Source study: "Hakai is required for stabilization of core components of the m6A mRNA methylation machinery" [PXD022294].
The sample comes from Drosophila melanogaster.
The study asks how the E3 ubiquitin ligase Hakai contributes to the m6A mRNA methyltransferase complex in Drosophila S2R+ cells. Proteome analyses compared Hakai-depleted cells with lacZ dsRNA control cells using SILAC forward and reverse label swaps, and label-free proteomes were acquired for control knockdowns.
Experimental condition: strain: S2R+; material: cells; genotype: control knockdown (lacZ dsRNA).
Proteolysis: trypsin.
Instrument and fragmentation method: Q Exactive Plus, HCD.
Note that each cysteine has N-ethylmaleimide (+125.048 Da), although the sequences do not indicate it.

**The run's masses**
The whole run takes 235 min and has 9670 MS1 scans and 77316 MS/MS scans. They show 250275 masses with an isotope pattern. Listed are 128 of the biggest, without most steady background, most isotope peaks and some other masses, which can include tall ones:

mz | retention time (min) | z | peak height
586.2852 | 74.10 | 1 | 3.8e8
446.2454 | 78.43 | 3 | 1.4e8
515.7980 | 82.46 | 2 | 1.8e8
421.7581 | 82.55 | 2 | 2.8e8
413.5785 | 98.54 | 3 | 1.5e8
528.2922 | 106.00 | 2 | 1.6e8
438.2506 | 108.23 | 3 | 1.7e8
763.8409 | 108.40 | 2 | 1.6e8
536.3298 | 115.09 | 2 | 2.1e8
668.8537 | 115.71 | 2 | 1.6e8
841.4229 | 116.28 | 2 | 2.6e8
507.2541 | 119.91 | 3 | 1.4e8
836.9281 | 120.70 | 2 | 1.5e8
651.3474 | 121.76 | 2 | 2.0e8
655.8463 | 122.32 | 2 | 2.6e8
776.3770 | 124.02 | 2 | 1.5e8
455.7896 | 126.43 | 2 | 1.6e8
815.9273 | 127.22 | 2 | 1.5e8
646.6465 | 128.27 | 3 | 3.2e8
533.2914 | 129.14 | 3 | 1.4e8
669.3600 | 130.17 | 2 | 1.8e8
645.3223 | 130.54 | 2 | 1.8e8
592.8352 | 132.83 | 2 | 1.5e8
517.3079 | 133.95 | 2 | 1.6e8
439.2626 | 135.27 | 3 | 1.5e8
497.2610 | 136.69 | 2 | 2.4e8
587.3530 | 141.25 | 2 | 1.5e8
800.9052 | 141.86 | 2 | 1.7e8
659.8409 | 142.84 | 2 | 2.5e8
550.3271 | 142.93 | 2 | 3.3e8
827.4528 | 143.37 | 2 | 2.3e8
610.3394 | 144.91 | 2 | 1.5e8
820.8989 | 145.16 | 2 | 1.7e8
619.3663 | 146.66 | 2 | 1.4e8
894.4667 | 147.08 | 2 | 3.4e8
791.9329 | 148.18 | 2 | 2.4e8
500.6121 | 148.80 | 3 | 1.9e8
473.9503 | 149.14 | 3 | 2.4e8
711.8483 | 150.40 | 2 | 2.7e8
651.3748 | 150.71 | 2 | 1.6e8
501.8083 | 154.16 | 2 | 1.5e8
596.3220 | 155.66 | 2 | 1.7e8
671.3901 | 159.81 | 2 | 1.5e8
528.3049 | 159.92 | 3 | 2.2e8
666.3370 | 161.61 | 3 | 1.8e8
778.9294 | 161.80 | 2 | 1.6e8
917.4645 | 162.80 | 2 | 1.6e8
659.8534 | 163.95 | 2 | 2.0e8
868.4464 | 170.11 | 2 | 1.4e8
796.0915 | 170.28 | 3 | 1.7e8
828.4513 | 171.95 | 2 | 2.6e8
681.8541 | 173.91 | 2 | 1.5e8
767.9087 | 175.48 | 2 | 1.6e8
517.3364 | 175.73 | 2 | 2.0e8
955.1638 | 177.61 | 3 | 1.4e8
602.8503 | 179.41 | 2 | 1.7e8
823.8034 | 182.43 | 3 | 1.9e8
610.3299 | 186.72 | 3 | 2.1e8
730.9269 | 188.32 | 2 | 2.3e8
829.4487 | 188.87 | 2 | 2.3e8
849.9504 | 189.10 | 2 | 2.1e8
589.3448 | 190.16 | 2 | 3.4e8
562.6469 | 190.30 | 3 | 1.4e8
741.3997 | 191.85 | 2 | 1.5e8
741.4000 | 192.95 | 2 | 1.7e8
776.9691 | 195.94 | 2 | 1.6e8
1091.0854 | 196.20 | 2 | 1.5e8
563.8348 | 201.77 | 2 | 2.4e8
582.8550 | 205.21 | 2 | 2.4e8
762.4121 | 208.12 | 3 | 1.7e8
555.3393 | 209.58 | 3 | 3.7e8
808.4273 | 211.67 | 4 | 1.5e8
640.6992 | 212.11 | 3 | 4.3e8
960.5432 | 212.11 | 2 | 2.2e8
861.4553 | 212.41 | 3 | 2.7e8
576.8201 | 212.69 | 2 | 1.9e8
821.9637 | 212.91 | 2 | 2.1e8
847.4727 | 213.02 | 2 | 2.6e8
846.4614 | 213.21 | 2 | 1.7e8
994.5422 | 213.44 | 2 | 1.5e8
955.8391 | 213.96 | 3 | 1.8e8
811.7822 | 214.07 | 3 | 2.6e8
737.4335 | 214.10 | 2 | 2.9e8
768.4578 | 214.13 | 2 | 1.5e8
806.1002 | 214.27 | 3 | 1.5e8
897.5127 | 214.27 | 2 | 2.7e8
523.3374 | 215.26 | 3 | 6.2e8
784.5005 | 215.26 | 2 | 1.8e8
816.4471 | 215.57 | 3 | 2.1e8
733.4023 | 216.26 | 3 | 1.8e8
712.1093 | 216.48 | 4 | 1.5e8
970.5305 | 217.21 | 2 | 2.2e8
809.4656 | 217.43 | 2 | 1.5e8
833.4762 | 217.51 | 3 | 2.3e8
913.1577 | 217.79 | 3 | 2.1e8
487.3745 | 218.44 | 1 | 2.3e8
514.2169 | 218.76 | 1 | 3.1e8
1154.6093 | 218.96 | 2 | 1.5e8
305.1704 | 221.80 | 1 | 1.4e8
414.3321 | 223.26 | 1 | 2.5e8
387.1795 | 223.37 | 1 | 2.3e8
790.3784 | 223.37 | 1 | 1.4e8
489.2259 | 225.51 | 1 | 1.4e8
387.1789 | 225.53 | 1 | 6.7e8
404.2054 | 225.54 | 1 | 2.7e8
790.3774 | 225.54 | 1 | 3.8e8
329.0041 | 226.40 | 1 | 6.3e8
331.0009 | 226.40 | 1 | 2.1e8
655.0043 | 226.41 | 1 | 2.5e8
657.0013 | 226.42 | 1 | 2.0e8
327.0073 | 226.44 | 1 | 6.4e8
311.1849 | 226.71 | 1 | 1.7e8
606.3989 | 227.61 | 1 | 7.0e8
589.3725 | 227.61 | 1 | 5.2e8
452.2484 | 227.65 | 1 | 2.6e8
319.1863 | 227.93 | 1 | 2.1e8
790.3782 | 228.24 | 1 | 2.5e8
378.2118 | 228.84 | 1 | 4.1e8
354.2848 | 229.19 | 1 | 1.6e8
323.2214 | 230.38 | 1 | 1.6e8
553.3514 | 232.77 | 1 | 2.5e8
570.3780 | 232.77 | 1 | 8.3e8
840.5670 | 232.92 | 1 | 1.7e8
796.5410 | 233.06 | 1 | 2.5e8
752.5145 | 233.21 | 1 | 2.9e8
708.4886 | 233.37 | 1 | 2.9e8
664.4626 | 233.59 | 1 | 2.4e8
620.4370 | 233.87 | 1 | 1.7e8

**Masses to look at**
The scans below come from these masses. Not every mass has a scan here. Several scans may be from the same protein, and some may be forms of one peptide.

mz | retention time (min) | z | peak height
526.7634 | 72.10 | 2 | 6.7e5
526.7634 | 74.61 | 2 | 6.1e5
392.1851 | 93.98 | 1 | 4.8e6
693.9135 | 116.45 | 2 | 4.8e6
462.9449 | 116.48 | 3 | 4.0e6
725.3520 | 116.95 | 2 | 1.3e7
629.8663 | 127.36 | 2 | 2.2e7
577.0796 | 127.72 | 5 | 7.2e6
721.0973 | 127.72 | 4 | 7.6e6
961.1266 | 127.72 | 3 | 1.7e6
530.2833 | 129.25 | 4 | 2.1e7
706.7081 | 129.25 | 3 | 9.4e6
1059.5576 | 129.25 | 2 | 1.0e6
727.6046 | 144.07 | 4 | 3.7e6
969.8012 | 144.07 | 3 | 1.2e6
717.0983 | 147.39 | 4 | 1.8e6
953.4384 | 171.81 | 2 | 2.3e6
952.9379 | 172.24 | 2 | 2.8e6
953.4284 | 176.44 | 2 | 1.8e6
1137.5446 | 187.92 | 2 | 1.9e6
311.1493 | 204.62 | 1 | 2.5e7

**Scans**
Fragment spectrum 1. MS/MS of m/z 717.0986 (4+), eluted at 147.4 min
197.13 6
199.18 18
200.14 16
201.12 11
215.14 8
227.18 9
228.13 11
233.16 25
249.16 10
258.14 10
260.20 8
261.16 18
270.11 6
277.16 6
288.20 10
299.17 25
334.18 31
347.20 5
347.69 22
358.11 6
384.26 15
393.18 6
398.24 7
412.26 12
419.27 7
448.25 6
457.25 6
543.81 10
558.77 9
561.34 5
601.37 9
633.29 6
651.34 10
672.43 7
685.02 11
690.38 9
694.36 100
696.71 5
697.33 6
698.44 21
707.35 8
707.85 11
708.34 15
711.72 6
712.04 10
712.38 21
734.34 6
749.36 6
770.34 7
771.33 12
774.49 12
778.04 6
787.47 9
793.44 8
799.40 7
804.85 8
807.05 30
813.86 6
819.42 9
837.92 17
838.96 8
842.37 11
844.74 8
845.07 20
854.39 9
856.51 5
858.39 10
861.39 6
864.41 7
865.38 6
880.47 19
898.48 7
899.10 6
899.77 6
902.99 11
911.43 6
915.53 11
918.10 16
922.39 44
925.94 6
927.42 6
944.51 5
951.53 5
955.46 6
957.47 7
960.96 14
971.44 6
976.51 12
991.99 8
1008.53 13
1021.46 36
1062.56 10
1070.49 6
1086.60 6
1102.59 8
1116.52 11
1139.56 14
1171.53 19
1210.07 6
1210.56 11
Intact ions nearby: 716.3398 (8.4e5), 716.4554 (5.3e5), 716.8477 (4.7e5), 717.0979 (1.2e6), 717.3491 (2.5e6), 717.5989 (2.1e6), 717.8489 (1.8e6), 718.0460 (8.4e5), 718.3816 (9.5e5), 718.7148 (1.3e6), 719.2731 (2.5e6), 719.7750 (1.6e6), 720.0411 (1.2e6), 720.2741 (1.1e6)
Explained peaks: 334.18 = b_3; 347.69 = y_6++; 694.36 = y_6; 778.04 = y_21+++; 793.44 = y_7; 807.05 = y_22+++; 837.92 = y_15++; 844.74 = y_23+++; 845.07 = y_23+++ 13C; 880.47 = y_8; 899.10 = y_24+++; 918.10 = y_25+++; 991.99 = y_18++; 1008.53 = y_9; 1139.56 = y_10; 1210.07 = y_22++
First choice: IGYLSSDFGNHPTSHLMQSVPGLHDR
Match confidence: strong
From: UDP-N-acetylglucosamine--peptide N-acetylglucosaminyltransferase 110 kDa subunit (sxc, Q7KJA9)

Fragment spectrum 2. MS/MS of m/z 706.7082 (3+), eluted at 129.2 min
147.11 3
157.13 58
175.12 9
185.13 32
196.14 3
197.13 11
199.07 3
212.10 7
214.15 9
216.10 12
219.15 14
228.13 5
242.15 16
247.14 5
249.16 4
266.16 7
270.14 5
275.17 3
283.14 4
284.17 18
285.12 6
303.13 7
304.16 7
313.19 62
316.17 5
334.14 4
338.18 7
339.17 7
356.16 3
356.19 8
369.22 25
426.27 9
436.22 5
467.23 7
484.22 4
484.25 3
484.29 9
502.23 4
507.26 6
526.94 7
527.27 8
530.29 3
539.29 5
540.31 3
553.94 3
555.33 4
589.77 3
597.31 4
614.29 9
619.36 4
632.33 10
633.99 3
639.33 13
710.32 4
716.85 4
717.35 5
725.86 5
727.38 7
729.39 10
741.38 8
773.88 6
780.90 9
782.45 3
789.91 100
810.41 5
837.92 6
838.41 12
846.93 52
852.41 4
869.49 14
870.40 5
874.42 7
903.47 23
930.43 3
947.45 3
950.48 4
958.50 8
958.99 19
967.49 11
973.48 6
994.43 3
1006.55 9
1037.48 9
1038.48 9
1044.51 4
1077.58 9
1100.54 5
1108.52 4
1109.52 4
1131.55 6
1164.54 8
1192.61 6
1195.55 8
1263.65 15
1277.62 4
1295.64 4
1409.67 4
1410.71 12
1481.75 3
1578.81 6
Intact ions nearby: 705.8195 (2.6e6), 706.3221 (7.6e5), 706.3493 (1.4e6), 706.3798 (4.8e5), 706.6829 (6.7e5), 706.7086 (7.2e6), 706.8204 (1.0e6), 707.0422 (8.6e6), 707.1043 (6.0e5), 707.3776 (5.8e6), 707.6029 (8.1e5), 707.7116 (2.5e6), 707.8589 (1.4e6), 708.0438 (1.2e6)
Explained peaks: 147.11 = y_1; 157.13 = a_2; 185.13 = b_2; 212.10 = int. NP; 214.15 = int. IQ-CO; 228.13 = int. IN; 242.15 = int. IQ; 266.16 = y_2-H2O; 283.14 = int. NPA; 284.17 = y_2; 313.19 = b_3; 316.17 = int. PAF; 338.18 = int. SIH; 356.19 = int. QIN; 426.27 = b_4; 484.29 = y_4; 502.23 = int. PAFAD; 530.29 = y_10-H2O++; 539.29 = y_10++; 540.31 = b_5; 555.33 = y_5; 619.36 = b_6-H2O; 632.33 = y_12++; 716.85 = b_14-H2O++; 717.35 = b_14-H2O++ 13C; 725.86 = b_14++; 741.38 = y_14++; 780.90 = y_15-H2O++; 782.45 = y_7; 789.91 = y_15++; 837.92 = y_16-H2O++; 838.41 = y_16-NH3++; 846.93 = y_16++; 869.49 = y_8; 903.47 = y_17++; 958.50 = y_18-H2O++; 958.99 = y_18-NH3++; 967.49 = y_18++; 1006.55 = y_9; 1077.58 = y_10; 1192.61 = y_11; 1263.65 = y_12; 1410.71 = y_13; 1481.75 = y_14; 1578.81 = y_15
First choice: AIQINPAFADAHSNLASIHK
Match confidence: very strong
From: UDP-N-acetylglucosamine--peptide N-acetylglucosaminyltransferase 110 kDa subunit (sxc, Q7KJA9)
Probable second peptide in the scan: TNSAYM[+15.9949]LFYER (2+, m/z 705.82): 175.12 = y_1; 216.10 = b_2; 303.13 = b_3; 304.16 = y_2; 467.23 = y_3; 614.29 = y_4; 727.38 = y_5; 874.42 = y_6; 1037.48 = y_7; 1108.52 = y_8; 1195.55 = y_9

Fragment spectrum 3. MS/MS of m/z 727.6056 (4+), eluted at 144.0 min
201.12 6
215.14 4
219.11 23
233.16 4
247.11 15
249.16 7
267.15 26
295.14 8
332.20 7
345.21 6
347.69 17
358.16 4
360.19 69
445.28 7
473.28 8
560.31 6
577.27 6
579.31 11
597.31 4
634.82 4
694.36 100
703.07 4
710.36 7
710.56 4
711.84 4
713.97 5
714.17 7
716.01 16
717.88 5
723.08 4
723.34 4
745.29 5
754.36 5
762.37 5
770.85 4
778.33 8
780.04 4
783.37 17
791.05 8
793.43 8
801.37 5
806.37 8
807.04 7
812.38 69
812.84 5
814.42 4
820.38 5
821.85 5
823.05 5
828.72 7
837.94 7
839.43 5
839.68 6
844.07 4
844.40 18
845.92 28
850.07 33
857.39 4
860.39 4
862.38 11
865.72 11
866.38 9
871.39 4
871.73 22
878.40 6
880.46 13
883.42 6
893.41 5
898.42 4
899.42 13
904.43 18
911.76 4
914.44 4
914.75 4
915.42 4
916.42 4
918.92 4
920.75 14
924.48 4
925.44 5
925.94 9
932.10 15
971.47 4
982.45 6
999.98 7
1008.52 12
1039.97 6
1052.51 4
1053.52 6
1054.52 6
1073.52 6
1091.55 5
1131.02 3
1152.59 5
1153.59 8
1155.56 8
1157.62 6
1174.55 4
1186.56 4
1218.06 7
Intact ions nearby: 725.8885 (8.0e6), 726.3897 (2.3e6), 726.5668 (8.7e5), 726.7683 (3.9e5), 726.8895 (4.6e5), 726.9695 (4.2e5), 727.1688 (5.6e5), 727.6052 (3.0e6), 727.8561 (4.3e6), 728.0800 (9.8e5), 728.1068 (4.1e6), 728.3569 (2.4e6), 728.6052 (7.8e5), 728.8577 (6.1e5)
Relative to scan 1, this peptide measures about 42.03 Da heavier. The peaks in common include that scan's y_6, y_6++, y_7, y_8 and y_9.
Explained peaks: 201.12 = int. LS; 332.20 = a_3; 347.69 = y_6++; 360.19 = b_3; 445.28 = a_4; 473.28 = b_4; 560.31 = b_5; 597.31 = y_5; 634.82 = y_11++; 694.36 = y_6; 716.01 = y_19+++; 723.34 = parent-NH3++++; 754.36 = y_20+++; 762.37 = b_7; 783.37 = y_21+++; 793.43 = y_7; 812.38 = y_22+++; 820.38 = b_15++; 845.92 = y_15++; 850.07 = y_23+++; 880.46 = y_8; 904.43 = y_24+++; 911.76 = b_25+++; 914.44 = y_16++; 971.47 = y_17++; 999.98 = y_18++; 1008.52 = y_9; 1073.52 = y_19++; 1091.55 = y_10-CH4SO; 1131.02 = y_20++; 1155.56 = y_10; 1174.55 = y_21++; 1218.06 = y_22++
First choice: [+26.0157]-IGYLSSDFGNHPTSHLM[+15.9949]QSVPGLHDR
Match confidence: strong
From: UDP-N-acetylglucosamine--peptide N-acetylglucosaminyltransferase 110 kDa subunit (sxc, Q7KJA9)

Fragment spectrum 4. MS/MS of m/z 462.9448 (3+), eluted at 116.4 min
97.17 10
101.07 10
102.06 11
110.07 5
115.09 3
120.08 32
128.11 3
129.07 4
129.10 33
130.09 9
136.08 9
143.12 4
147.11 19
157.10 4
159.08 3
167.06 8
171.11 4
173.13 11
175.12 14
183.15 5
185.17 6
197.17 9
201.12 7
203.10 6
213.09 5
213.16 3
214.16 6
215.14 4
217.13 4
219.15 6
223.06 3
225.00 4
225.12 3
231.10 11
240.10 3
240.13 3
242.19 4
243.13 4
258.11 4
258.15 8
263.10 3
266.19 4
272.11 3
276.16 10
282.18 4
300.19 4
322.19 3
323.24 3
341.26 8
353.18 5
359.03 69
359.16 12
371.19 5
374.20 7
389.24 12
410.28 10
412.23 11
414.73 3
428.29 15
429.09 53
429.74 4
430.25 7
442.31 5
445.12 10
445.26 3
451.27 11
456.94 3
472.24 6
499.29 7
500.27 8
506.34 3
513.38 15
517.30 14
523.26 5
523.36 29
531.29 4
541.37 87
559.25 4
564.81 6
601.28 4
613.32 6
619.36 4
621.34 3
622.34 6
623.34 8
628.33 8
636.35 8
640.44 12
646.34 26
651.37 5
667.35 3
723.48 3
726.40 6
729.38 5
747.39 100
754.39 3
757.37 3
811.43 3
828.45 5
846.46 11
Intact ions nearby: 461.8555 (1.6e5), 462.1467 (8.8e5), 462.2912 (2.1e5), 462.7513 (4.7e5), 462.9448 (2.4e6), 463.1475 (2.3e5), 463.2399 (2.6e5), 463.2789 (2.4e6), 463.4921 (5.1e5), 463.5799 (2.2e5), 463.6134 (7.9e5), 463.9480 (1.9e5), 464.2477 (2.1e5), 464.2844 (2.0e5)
Explained peaks: 101.07 = Imm-Q; 102.06 = Imm-E; 129.10 = y_1-H2O; 130.09 = y_1-NH3; 147.11 = y_1; 173.13 = int. SI-CO; 185.17 = int. LV-CO; 201.12 = int. SI; 203.10 = int. TE-CO; 213.09 = int. TE-H2O; 213.16 = int. LV; 215.14 = int. LE-CO; 225.12 = int. LE-H2O; 231.10 = int. TE; 240.10 = int. EQ-H2O; 242.19 = b_2; 243.13 = int. LE; 258.11 = int. EQ; 258.15 = y_2-H2O; 276.16 = y_2; 282.18 = int. LVS-H2O; 300.19 = int. LVS; 323.24 = b_3-H2O; 341.26 = b_3; 353.18 = int. EQL-H2O; 359.16 = int. TEQ; 371.19 = int. EQL; 374.20 = y_6++; 389.24 = y_3; 410.28 = b_4-H2O; 414.73 = y_7-H2O++; 428.29 = b_4; 456.94 = parent-H2O+++; 472.24 = int. TEQL; 499.29 = y_4-H2O; 500.27 = y_4-NH3; 513.38 = a_5; 517.30 = y_4; 523.36 = b_5-H2O; 541.37 = b_5; 564.81 = y_10-NH3++; 628.33 = y_5-H2O; 640.44 = b_6; 646.34 = y_5; 723.48 = b_7-H2O; 729.38 = y_6-H2O; 747.39 = y_6; 828.45 = y_7-H2O; 846.46 = y_7
First choice: KLVSIVTEQLEK
Match confidence: very strong
From: UDP-N-acetylglucosamine--peptide N-acetylglucosaminyltransferase 110 kDa subunit (sxc, Q7KJA9)

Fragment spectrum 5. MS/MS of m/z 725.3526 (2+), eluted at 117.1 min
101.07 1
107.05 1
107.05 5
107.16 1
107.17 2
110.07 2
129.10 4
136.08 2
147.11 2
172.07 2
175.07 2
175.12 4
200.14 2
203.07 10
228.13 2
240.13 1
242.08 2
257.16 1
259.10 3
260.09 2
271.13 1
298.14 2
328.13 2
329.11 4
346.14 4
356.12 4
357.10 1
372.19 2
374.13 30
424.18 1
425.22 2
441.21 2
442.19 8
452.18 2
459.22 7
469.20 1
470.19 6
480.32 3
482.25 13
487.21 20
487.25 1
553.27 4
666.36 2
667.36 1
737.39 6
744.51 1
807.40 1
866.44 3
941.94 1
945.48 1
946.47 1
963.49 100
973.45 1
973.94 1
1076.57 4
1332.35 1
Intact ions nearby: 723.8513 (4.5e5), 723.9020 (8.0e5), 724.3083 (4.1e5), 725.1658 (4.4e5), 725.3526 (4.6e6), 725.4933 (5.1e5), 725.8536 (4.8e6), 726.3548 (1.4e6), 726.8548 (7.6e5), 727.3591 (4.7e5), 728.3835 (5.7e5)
Explained peaks: 101.07 = Imm-Q; 136.08 = Imm-Y; 172.07 = int. GN; 175.07 = a_2; 175.12 = y_1; 200.14 = int. NI-CO; 203.07 = b_2; 228.13 = int. NI; 242.08 = b_3-H2O; 259.10 = int. SGN; 260.09 = b_3; 298.14 = int. PEA; 346.14 = a_4; 356.12 = b_4-H2O; 357.10 = b_4-NH3; 372.19 = int. SGNI; 374.13 = b_4; 425.22 = y_3; 459.22 = a_5; 469.20 = b_5-H2O; 470.19 = b_5-NH3; 482.25 = y_8++; 487.21 = b_5; 553.27 = y_4; 666.36 = y_5; 737.39 = y_6; 866.44 = y_7; 945.48 = y_8-H2O; 946.47 = y_8-NH3; 963.49 = y_8; 1076.57 = y_9
First choice: DSGNIPEAIQSYR
Match confidence: very strong
From: UDP-N-acetylglucosamine--peptide N-acetylglucosaminyltransferase 110 kDa subunit (sxc, Q7KJA9)

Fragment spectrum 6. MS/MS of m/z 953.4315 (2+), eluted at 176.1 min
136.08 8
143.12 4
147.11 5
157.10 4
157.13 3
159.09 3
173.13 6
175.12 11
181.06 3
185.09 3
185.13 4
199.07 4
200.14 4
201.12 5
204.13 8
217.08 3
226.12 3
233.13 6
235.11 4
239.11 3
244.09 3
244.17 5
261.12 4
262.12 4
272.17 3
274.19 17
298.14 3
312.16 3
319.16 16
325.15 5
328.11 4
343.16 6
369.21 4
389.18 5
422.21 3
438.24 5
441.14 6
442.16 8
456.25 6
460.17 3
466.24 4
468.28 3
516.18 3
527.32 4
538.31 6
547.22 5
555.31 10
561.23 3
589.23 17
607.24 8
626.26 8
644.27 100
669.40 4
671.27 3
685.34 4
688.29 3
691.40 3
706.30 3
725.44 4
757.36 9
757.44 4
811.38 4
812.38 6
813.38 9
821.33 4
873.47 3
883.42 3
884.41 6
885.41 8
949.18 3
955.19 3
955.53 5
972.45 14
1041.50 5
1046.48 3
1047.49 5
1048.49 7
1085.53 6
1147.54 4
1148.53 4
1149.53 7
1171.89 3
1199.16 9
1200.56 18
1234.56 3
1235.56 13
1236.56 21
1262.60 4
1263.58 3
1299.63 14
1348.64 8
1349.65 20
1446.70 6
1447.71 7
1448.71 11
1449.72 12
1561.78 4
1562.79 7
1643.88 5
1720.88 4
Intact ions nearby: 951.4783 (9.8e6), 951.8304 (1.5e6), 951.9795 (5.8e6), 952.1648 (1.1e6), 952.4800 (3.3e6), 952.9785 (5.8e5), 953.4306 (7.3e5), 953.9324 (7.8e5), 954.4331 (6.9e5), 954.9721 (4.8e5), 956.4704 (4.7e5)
Explained peaks: 147.11 = y_1; 173.13 = int. LS-CO; 199.07 = b_2-H2O; 201.12 = int. LS; 204.13 = y_2; 217.08 = b_2; 244.09 = int. EN; 262.12 = int. NF; 319.16 = y_3; 328.11 = b_3-H2O; 441.14 = int. PCN[+0.9840]; 442.16 = b_4-H2O; 460.17 = b_4; 547.22 = y_4; 589.23 = b_5-H2O; 607.24 = b_5; 644.27 = y_5; 688.29 = b_6-H2O; 706.30 = b_6; 757.36 = y_6; 821.33 = b_7; 885.41 = y_7; 972.45 = y_8; 1085.53 = y_9; 1200.56 = y_10; 1262.60 = b_11; 1299.63 = y_11; 1446.70 = y_12; 1447.71 = y_12 13C; 1448.71 = y_12 13C2; 1449.72 = y_12 13C3
First choice: ESENFVDLSQIPCN[+0.9840]GK
Match confidence: very strong
From: UDP-N-acetylglucosamine--peptide N-acetylglucosaminyltransferase 110 kDa subunit (sxc, Q7KJA9)

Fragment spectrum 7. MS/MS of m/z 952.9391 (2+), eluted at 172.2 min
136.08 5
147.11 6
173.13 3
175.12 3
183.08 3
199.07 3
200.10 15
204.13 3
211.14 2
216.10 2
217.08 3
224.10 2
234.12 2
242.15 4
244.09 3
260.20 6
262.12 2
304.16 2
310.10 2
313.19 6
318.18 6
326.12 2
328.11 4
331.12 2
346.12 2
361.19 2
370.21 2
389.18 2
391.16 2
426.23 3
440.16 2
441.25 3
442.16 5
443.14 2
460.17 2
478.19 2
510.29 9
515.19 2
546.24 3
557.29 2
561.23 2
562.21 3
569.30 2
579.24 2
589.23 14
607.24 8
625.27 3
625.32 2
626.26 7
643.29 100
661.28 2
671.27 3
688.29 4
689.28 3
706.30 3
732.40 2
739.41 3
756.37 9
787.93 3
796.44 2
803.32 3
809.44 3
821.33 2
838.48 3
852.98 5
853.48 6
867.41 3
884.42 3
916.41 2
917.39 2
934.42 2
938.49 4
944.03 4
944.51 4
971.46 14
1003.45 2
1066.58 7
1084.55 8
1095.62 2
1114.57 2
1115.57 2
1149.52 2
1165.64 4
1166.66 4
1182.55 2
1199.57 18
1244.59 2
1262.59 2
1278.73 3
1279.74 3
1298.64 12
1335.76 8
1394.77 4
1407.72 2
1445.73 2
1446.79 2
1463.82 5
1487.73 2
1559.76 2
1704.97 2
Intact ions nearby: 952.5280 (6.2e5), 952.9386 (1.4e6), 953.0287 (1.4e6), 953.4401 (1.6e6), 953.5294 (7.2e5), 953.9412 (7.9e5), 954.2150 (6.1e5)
Compared with scan 6, this peptide measures about 0.98 Da lighter. The peaks in common include scan 6's b_2, b_4, b_5, b_6, b_7, b_11, y_1 and y_2. Shifted by that mass: that scan's y_3 to 318.18, y_4 to 546.24, y_5 to 643.29, y_6 to 756.37, y_7 to 884.42.
Explained peaks: 147.11 = y_1; 199.07 = b_2-H2O; 204.13 = y_2; 211.14 = int. IP; 216.10 = int. SQ; 217.08 = b_2; 234.12 = int. NF-CO; 242.15 = int. QI; 244.09 = int. EN; 262.12 = int. NF; 318.18 = y_3; 326.12 = int. PC; 328.11 = b_3-H2O; 331.12 = int. SEN; 346.12 = b_3; 361.19 = int. NFV; 391.16 = int. ENF; 426.23 = int. SQIP; 440.16 = int. PCN; 442.16 = b_4-H2O; 443.14 = b_4-NH3; 460.17 = b_4; 478.19 = int. SENF; 546.24 = y_4; 579.24 = a_5; 589.23 = b_5-H2O; 607.24 = b_5; 626.26 = y_5-NH3; 643.29 = y_5; 688.29 = b_6-H2O; 689.28 = b_6-NH3; 706.30 = b_6; 756.37 = y_6; 803.32 = b_7-H2O; 821.33 = b_7; 867.41 = y_7-NH3; 884.42 = y_7; 916.41 = b_8-H2O; 917.39 = b_8-NH3; 934.42 = b_8; 971.46 = y_8; 1084.55 = y_9; 1149.52 = b_10; 1182.55 = y_10-NH3; 1199.57 = y_10; 1244.59 = b_11-H2O; 1262.59 = b_11; 1298.64 = y_11; 1559.76 = y_13
First choice: ESENFVDLSQIPCNGK
Match confidence: very strong
From: UDP-N-acetylglucosamine--peptide N-acetylglucosaminyltransferase 110 kDa subunit (sxc, Q7KJA9)

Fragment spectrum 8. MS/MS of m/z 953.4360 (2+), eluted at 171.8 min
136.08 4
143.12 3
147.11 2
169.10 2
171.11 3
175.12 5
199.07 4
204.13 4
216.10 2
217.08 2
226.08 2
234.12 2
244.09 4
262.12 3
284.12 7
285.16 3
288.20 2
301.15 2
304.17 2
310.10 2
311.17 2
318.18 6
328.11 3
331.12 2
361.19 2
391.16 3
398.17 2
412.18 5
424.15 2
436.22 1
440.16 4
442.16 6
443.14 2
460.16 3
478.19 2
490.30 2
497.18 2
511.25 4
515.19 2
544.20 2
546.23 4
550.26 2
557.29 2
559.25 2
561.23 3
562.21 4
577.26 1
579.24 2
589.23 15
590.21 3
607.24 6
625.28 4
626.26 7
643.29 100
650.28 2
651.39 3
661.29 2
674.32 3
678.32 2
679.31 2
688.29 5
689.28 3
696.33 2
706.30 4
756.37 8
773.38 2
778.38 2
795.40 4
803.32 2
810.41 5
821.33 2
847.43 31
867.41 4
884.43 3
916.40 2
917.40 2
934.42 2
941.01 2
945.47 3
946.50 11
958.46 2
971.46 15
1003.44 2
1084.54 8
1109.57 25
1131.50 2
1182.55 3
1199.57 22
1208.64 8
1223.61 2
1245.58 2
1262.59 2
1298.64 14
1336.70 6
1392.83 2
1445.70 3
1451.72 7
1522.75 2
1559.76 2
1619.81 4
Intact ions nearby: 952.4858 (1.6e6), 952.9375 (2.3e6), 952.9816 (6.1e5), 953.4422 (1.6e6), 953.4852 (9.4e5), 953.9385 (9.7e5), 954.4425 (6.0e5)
Explained peaks: 147.11 = y_1; 199.07 = b_2-H2O; 204.13 = y_2; 216.10 = int. SQ; 217.08 = b_2; 226.08 = int. EN-H2O; 234.12 = int. NF-CO; 244.09 = int. EN; 262.12 = int. NF; 301.15 = y_3-NH3; 318.18 = y_3; 328.11 = b_3-H2O; 331.12 = int. SEN; 361.19 = int. NFV; 391.16 = int. ENF; 440.16 = int. PCN; 442.16 = b_4-H2O; 443.14 = b_4-NH3; 460.16 = b_4; 478.19 = int. SENF; 497.18 = int. PCNG; 546.23 = y_4; 579.24 = a_5; 589.23 = b_5-H2O; 590.21 = b_5-NH3; 607.24 = b_5; 626.26 = y_5-NH3; 643.29 = y_5; 688.29 = b_6-H2O; 689.28 = b_6-NH3; 706.30 = b_6; 756.37 = y_6; 803.32 = b_7-H2O; 821.33 = b_7; 867.41 = y_7-NH3; 884.43 = y_7; 916.40 = b_8-H2O; 934.42 = b_8; 971.46 = y_8; 1003.44 = b_9-H2O; 1084.54 = y_9; 1131.50 = b_10-H2O; 1182.55 = y_10-NH3; 1199.57 = y_10; 1262.59 = b_11; 1298.64 = y_11; 1445.70 = y_12; 1559.76 = y_13
First choice: ESENFVDLSQIPCNGK selected as M+1
Match confidence: very strong
From: UDP-N-acetylglucosamine--peptide N-acetylglucosaminyltransferase 110 kDa subunit (sxc, Q7KJA9)

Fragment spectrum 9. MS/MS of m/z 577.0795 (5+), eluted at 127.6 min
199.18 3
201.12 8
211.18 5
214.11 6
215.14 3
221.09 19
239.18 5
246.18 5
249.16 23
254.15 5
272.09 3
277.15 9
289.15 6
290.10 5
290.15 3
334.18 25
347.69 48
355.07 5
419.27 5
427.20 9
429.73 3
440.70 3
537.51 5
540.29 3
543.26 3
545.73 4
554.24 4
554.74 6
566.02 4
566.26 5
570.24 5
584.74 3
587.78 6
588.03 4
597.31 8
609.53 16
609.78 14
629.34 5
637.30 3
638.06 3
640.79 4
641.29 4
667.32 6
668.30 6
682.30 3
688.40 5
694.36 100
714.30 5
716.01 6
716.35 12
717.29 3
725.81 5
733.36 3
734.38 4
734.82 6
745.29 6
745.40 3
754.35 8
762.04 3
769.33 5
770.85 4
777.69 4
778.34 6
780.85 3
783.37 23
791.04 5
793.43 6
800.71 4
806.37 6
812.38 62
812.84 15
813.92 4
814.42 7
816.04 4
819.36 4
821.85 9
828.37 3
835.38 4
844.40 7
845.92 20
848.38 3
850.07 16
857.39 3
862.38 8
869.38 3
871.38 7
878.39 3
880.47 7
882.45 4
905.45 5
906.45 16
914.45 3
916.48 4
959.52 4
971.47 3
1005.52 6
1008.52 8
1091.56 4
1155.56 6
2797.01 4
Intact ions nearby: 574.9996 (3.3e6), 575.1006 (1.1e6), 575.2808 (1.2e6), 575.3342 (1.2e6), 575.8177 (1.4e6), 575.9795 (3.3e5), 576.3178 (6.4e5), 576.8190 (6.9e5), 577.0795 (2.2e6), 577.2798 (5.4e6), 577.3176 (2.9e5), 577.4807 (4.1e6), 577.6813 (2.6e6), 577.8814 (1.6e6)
Compared with scan 1, this peptide measures about 16.00 Da heavier. Shared peaks include scan 1's b_3, y_6, y_6++, y_7, y_8 and y_9. Shifted by that mass, divided by the ion's charge: that scan's y_10 to 1155.56, y_15++ to 845.92, y_21+++ to 783.37, y_22+++ to 812.38, y_23+++ to 850.07.
Explained peaks: 201.12 = int. LS; 214.11 = y_3++; 221.09 = int. GY; 249.16 = int. YL-CO; 254.15 = int. VPG; 272.09 = int. SSD-H2O; 277.15 = int. YL; 290.10 = int. SSD; 290.15 = y_2; 334.18 = b_3; 347.69 = y_6++; 427.20 = y_3; 540.29 = y_4; 597.31 = y_5; 694.36 = y_6; 716.01 = y_19+++; 716.35 = y_19+++ 13C; 754.35 = y_20+++; 783.37 = y_21+++; 793.43 = y_7; 812.38 = y_22+++; 813.92 = y_15-CH4SO++; 814.42 = y_15-CH4SO++ 13C; 845.92 = y_15++; 850.07 = y_23+++; 880.47 = y_8; 882.45 = y_16-CH4SO++; 905.45 = y_16-H2O++; 914.45 = y_16++; 971.47 = y_17++; 1008.52 = y_9; 1091.56 = y_10-CH4SO; 1155.56 = y_10
First choice: IGYLSSDFGNHPTSHLM[+15.9949]QSVPGLHDR
Match confidence: very strong
From: UDP-N-acetylglucosamine--peptide N-acetylglucosaminyltransferase 110 kDa subunit (sxc, Q7KJA9)

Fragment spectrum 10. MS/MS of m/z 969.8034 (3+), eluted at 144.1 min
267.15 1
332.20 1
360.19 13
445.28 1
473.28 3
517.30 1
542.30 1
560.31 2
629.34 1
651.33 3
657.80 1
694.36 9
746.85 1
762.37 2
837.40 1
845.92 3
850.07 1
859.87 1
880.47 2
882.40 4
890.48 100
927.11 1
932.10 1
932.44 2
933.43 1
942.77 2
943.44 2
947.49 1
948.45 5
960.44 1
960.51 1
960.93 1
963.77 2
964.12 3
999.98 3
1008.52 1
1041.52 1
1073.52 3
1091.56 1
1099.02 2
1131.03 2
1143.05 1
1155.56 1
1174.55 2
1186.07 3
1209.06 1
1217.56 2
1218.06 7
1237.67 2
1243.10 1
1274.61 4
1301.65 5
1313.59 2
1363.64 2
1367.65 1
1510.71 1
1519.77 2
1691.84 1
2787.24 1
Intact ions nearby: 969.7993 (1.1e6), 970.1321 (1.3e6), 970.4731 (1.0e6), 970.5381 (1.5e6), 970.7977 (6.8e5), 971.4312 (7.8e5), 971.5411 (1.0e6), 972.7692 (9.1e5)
Explained peaks: 332.20 = a_3; 360.19 = b_3; 445.28 = a_4; 473.28 = b_4; 542.30 = b_5-H2O; 560.31 = b_5; 694.36 = y_6; 762.37 = b_7; 845.92 = y_15++; 850.07 = y_23+++; 880.47 = y_8; 948.45 = b_9-H2O; 964.12 = parent-NH3+++; 999.98 = y_18++; 1008.52 = y_9; 1041.52 = y_19-CH4SO++; 1073.52 = y_19++; 1091.56 = y_10-CH4SO; 1131.03 = y_20++; 1155.56 = y_10; 1174.55 = y_21++; 1186.07 = y_22-CH4SO++; 1209.06 = y_22-H2O++; 1217.56 = b_11; 1218.06 = y_22++; 1274.61 = y_23++
First choice: [+26.0157]-IGYLSSDFGNHPTSHLM[+15.9949]QSVPGLHDR
Match confidence: weak
From: UDP-N-acetylglucosamine--peptide N-acetylglucosaminyltransferase 110 kDa subunit (sxc, Q7KJA9), if the peptide is right

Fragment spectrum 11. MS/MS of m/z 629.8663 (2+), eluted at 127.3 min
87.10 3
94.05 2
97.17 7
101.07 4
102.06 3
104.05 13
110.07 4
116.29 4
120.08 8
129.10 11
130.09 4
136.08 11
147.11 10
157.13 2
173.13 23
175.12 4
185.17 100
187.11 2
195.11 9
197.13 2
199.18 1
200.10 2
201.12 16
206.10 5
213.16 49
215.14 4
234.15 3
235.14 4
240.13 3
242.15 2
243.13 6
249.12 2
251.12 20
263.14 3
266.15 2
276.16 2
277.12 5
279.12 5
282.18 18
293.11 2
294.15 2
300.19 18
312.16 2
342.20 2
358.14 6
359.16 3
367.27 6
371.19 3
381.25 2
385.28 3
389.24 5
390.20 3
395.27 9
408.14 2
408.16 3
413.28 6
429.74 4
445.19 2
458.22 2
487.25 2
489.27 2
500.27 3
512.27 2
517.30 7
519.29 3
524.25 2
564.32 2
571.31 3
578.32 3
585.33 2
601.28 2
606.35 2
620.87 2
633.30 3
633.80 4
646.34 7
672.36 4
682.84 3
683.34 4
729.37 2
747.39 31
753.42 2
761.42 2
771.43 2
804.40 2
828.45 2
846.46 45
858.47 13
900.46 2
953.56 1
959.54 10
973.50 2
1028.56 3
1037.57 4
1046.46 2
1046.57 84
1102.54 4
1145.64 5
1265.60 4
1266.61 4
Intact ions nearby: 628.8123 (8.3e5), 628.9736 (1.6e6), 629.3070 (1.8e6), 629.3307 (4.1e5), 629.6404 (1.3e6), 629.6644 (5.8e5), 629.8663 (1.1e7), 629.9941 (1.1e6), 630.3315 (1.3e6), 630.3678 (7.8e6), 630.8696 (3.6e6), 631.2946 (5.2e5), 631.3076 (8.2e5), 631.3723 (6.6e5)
Compared with scan 4, the neutral mass is about 128.09 Da lighter. Shared peaks include that scan's y_1, y_2, y_3, y_4, y_5, y_6 and y_7. Moved by the same mass: that scan's b_3 to 213.16 (b_2 here), b_4 to 300.19 (b_3 here), b_5 to 413.28 (b_4 here).
Explained peaks: 101.07 = Imm-Q; 102.06 = Imm-E; 129.10 = y_1-H2O; 130.09 = y_1-NH3; 147.11 = y_1; 173.13 = int. SI-CO; 185.17 = a_2; 187.11 = int. VS; 201.12 = int. SI; 213.16 = b_2; 215.14 = int. LE-CO; 242.15 = int. QL; 243.13 = int. LE; 276.16 = y_2; 282.18 = b_3-H2O; 300.19 = b_3; 359.16 = int. TEQ; 371.19 = int. EQL; 385.28 = a_4; 389.24 = y_3; 395.27 = b_4-H2O; 413.28 = b_4; 458.22 = int. VTEQ; 500.27 = y_4-NH3; 517.30 = y_4; 564.32 = y_10-H2O++; 620.87 = parent-H2O++; 646.34 = y_5; 729.37 = y_6-H2O; 747.39 = y_6; 828.45 = y_7-H2O; 846.46 = y_7; 959.54 = y_8; 1028.56 = y_9-H2O; 1046.57 = y_9; 1145.64 = y_10
First choice: LVSIVTEQLEK
Match confidence: very strong
From: UDP-N-acetylglucosamine--peptide N-acetylglucosaminyltransferase 110 kDa subunit (sxc, Q7KJA9)
Probable second peptide in the scan: MFEIVYEDPETQQKK (3+, m/z 628.97): 279.12 = b_2; 408.16 = b_3; 761.42 = y_6; 858.47 = y_7; 973.50 = y_8; 1102.54 = y_9; 1265.60 = y_10

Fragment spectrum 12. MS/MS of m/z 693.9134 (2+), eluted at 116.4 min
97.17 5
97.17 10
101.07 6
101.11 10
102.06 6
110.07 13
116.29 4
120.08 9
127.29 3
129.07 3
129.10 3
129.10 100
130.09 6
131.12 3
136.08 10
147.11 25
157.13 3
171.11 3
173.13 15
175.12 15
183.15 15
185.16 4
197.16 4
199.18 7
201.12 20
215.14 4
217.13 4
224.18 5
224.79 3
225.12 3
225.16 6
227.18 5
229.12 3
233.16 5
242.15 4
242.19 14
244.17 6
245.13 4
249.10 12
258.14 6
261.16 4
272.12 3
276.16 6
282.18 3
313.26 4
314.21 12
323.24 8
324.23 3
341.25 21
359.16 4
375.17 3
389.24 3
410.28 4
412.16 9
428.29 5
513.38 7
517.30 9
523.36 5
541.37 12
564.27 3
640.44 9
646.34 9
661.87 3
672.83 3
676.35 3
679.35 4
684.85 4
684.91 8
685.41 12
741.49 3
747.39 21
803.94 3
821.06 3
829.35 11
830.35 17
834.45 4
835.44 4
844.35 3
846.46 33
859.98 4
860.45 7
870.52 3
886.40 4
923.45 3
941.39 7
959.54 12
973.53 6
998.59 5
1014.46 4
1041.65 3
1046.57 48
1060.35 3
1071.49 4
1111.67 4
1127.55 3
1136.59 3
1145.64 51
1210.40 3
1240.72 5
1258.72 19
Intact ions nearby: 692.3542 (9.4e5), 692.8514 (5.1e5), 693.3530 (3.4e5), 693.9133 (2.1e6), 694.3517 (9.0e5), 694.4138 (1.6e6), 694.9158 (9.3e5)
Same neutral mass as scan 4, in a different charge state and at about the same time. Recurring here: that scan's b_6, y_1, y_2, y_3, y_4, y_5, y_6 and y_7.
Explained peaks: 101.07 = Imm-Q; 101.11 = a_1; 102.06 = Imm-E; 129.10 = y_1-H2O; 130.09 = y_1-NH3; 147.11 = y_1; 173.13 = int. SI-CO; 201.12 = int. SI; 224.18 = b_2-H2O; 225.16 = b_2-NH3; 242.15 = int. QL; 242.19 = b_2; 258.14 = y_2-H2O; 276.16 = y_2; 313.26 = a_3; 314.21 = int. IVT; 323.24 = b_3-H2O; 324.23 = b_3-NH3; 341.25 = b_3; 359.16 = int. TEQ; 389.24 = y_3; 410.28 = b_4-H2O; 428.29 = b_4; 513.38 = a_5; 517.30 = y_4; 523.36 = b_5-H2O; 541.37 = b_5; 640.44 = b_6; 646.34 = y_5; 684.91 = parent-H2O++; 685.41 = parent-NH3++; 741.49 = b_7; 747.39 = y_6; 846.46 = y_7; 959.54 = y_8; 998.59 = b_9; 1046.57 = y_9; 1111.67 = b_10; 1145.64 = y_10; 1240.72 = b_11; 1258.72 = y_11
First choice: KLVSIVTEQLEK
Match confidence: very strong
From: UDP-N-acetylglucosamine--peptide N-acetylglucosaminyltransferase 110 kDa subunit (sxc, Q7KJA9)

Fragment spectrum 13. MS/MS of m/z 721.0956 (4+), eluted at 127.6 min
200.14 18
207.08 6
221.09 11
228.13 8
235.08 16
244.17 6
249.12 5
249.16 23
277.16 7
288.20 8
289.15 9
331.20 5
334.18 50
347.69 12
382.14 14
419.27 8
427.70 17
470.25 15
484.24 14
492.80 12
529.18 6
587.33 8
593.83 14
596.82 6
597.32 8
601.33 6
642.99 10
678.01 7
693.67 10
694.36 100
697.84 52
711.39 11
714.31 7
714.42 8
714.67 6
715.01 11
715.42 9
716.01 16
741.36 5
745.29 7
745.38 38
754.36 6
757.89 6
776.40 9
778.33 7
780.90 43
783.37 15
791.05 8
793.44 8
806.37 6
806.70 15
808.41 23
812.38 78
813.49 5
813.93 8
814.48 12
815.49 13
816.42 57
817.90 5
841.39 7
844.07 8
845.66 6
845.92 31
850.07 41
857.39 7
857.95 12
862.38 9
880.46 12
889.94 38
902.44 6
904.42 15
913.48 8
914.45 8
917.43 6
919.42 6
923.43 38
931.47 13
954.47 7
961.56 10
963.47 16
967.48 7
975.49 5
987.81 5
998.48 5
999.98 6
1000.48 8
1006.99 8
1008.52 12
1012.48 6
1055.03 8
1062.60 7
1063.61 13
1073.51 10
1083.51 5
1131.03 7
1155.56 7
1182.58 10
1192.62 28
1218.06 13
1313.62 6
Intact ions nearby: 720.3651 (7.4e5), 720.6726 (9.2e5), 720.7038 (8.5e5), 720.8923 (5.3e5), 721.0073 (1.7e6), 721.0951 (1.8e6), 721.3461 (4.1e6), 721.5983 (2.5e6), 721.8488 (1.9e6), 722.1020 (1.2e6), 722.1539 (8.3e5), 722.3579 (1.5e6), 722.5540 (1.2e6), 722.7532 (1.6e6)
The same neutral mass as scan 9, at another charge and at about the same time. The peaks in common include scan 9's y_10, y_15++, y_16++, y_19+++, y_20+++, y_21+++, y_22+++ and y_23+++.
Explained peaks: 334.18 = b_3; 347.69 = y_6++; 597.32 = y_5; 694.36 = y_6; 716.01 = y_19+++; 754.36 = y_20+++; 776.40 = y_7-NH3; 783.37 = y_21+++; 793.44 = y_7; 812.38 = y_22+++; 813.93 = y_15-CH4SO++; 845.92 = y_15++; 850.07 = y_23+++; 880.46 = y_8; 904.42 = y_24+++; 914.45 = y_16++; 923.43 = y_25+++; 999.98 = y_18++; 1000.48 = y_18++ 13C; 1008.52 = y_9; 1073.51 = y_19++; 1131.03 = y_20++; 1155.56 = y_10; 1218.06 = y_22++
First choice: IGYLSSDFGNHPTSHLM[+15.9949]QSVPGLHDR
Match confidence: very strong
From: UDP-N-acetylglucosamine--peptide N-acetylglucosaminyltransferase 110 kDa subunit (sxc, Q7KJA9)

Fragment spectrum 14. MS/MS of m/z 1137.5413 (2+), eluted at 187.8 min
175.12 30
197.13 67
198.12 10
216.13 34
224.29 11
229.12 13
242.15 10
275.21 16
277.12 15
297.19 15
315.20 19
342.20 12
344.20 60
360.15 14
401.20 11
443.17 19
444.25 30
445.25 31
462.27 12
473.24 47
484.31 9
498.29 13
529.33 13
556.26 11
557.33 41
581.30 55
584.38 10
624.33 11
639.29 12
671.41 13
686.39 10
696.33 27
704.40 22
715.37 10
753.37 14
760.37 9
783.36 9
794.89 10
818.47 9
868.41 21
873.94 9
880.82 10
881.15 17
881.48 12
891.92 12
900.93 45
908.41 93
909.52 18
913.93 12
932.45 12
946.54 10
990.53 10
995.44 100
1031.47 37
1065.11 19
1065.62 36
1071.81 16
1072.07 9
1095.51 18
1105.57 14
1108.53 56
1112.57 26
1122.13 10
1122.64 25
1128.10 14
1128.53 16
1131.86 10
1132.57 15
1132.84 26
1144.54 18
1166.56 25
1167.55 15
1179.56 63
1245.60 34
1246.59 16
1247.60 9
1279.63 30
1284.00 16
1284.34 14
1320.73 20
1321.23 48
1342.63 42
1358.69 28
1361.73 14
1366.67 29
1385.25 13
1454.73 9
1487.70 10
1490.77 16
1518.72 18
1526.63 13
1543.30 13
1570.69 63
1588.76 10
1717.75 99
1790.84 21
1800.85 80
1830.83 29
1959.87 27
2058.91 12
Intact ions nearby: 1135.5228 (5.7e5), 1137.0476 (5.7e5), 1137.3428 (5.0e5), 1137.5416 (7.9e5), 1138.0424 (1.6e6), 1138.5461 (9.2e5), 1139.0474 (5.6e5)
Explained peaks: 175.12 = y_1; 198.12 = b_2-H2O; 216.13 = b_2; 229.12 = int. VE; 297.19 = b_3-H2O; 315.20 = b_3; 342.20 = int. VEI; 444.25 = b_4; 529.33 = a_5; 557.33 = b_5; 581.30 = y_5; 686.39 = b_6-H2O; 696.33 = y_6; 704.40 = b_6; 908.41 = y_8; 932.45 = b_7; 995.44 = y_9; 1095.51 = b_8; 1108.53 = y_10; 1128.53 = parent-H2O++; 1166.56 = b_9; 1179.56 = y_11; 1279.63 = b_10; 1342.63 = y_12; 1366.67 = b_11; 1570.69 = y_13; 1717.75 = y_14; 1830.83 = y_15; 1959.87 = y_16
First choice: SKVEIFCYALSPDDGTTFR
Match confidence: very strong
From: UDP-N-acetylglucosamine--peptide N-acetylglucosaminyltransferase 110 kDa subunit (sxc, Q7KJA9)

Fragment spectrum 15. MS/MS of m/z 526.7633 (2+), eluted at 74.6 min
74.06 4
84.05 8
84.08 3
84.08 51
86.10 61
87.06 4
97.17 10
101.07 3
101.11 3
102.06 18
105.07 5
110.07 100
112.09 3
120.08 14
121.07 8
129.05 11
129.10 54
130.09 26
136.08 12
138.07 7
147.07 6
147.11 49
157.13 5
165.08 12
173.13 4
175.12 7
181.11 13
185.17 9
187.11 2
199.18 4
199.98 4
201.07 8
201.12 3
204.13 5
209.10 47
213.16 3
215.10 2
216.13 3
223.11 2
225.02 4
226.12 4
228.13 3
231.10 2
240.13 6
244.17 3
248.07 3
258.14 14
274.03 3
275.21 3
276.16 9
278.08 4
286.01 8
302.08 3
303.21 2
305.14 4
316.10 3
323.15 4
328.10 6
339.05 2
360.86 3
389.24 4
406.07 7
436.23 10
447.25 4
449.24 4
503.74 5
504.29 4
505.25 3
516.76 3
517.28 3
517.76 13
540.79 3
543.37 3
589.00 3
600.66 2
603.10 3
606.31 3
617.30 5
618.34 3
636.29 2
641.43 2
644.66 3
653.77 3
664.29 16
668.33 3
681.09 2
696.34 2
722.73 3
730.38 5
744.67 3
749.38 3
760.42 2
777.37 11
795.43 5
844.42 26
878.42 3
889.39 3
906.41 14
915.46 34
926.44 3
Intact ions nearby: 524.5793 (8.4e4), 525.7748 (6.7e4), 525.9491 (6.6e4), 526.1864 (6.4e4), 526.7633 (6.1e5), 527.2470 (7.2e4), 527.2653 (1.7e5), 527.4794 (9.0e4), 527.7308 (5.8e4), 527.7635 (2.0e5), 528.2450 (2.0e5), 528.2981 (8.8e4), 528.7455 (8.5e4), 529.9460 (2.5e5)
Explained peaks: 84.05 = Imm-E-H2O; 84.08 = Imm-K-NH3; 86.10 = Imm-L/I; 87.06 = Imm-N; 101.11 = Imm-K; 102.06 = Imm-E; 110.07 = Imm-H; 129.10 = y_1-H2O; 130.09 = y_1-NH3; 147.11 = y_1; 181.11 = a_2; 209.10 = b_2; 228.13 = int. NL; 258.14 = y_2-H2O; 276.16 = y_2; 305.14 = b_3-H2O; 323.15 = b_3; 389.24 = y_3; 436.23 = b_4; 517.76 = parent-H2O++; 617.30 = y_4; 636.29 = a_5; 664.29 = b_5; 730.38 = y_5; 749.38 = a_6; 777.37 = b_6; 844.42 = y_6; 878.42 = a_7; 889.39 = b_7-NH3; 906.41 = b_7; 915.46 = y_7
First choice: HANLCLEK
Match confidence: very strong
From: UDP-N-acetylglucosamine--peptide N-acetylglucosaminyltransferase 110 kDa subunit (sxc, Q7KJA9)

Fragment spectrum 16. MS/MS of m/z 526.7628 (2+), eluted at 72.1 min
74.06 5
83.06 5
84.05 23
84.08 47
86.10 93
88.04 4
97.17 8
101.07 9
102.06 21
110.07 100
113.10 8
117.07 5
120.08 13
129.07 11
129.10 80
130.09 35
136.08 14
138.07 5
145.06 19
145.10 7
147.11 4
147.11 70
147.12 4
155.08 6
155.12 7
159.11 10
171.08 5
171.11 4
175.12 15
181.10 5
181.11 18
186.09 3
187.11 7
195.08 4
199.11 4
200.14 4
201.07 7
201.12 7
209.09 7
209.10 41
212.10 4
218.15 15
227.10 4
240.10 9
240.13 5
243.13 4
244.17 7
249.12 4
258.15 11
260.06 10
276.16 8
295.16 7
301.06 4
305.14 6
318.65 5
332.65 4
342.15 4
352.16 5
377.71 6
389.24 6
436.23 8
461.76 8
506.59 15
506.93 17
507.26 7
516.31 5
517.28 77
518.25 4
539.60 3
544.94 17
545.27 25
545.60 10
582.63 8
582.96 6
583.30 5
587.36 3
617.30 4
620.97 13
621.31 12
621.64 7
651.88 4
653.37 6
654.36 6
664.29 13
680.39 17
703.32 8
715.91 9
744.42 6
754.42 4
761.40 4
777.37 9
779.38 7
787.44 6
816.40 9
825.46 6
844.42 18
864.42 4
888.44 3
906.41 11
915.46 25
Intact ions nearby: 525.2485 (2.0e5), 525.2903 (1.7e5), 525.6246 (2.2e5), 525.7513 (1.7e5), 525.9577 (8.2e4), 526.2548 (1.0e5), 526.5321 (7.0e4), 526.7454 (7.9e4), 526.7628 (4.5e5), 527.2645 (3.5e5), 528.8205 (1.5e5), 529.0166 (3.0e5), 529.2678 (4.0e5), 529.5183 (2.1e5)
The same precursor as scan 15, but 3 min earlier. Recurring here: scan 15's b_6, b_7, y_1, y_2, y_3, y_4, y_6 and y_7.
Explained peaks: 84.05 = Imm-E-H2O; 84.08 = Imm-K-NH3; 86.10 = Imm-L/I; 102.06 = Imm-E; 110.07 = Imm-H; 129.10 = y_1-H2O; 130.09 = y_1-NH3; 147.11 = y_1; 181.11 = a_2; 209.10 = b_2; 258.15 = y_2-H2O; 276.16 = y_2; 305.14 = b_3-H2O; 332.65 = b_5++; 389.24 = y_3; 436.23 = b_4; 518.25 = parent-NH3++; 617.30 = y_4; 664.29 = b_5; 777.37 = b_6; 844.42 = y_6; 906.41 = b_7; 915.46 = y_7
First choice: HANLCLEK
Match confidence: very strong
From: UDP-N-acetylglucosamine--peptide N-acetylglucosaminyltransferase 110 kDa subunit (sxc, Q7KJA9)

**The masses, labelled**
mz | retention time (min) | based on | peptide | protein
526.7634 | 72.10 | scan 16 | HANLCLEK | sxc
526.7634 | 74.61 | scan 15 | HANLCLEK | sxc
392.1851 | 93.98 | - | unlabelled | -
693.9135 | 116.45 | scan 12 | KLVSIVTEQLEK | sxc
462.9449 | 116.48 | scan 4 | KLVSIVTEQLEK | sxc
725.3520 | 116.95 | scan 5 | DSGNIPEAIQSYR | sxc
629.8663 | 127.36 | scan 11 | LVSIVTEQLEK | sxc
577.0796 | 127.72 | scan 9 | IGYLSSDFGNHPTSHLM[+15.9949]QSVPGLHDR | sxc
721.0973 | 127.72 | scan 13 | IGYLSSDFGNHPTSHLM[+15.9949]QSVPGLHDR | sxc
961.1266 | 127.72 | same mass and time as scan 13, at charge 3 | IGYLSSDFGNHPTSHLM[+15.9949]QSVPGLHDR | sxc
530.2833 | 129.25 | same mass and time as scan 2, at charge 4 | AIQINPAFADAHSNLASIHK | sxc
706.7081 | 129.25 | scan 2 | AIQINPAFADAHSNLASIHK | sxc
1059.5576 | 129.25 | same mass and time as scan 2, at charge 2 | AIQINPAFADAHSNLASIHK | sxc
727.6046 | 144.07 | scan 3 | [+26.0157]-IGYLSSDFGNHPTSHLM[+15.9949]QSVPGLHDR | sxc
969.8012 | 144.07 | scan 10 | [+26.0157]-IGYLSSDFGNHPTSHLM[+15.9949]QSVPGLHDR (only a guess) | sxc, if the peptide is right
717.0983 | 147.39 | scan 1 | IGYLSSDFGNHPTSHLMQSVPGLHDR | sxc
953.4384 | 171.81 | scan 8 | ESENFVDLSQIPCNGK selected as M+1 | sxc
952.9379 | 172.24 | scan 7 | ESENFVDLSQIPCNGK | sxc
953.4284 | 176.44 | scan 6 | ESENFVDLSQIPCN[+0.9840]GK | sxc
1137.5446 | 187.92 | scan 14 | SKVEIFCYALSPDDGTTFR | sxc
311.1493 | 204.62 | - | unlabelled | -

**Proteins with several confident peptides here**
- Scans 1, 2, 3, 4, 5, 6, 7, 8, 9, 11, 12, 13, 14, 15 and 16: 8 peptides of UDP-N-acetylglucosamine--peptide N-acetylglucosaminyltransferase 110 kDa subunit (sxc, Q7KJA9). These scans cover residues 450-482, 517-528, 556-563, 586-630 and 636-651 of its 1059 residues. Scan 10 may belong here too.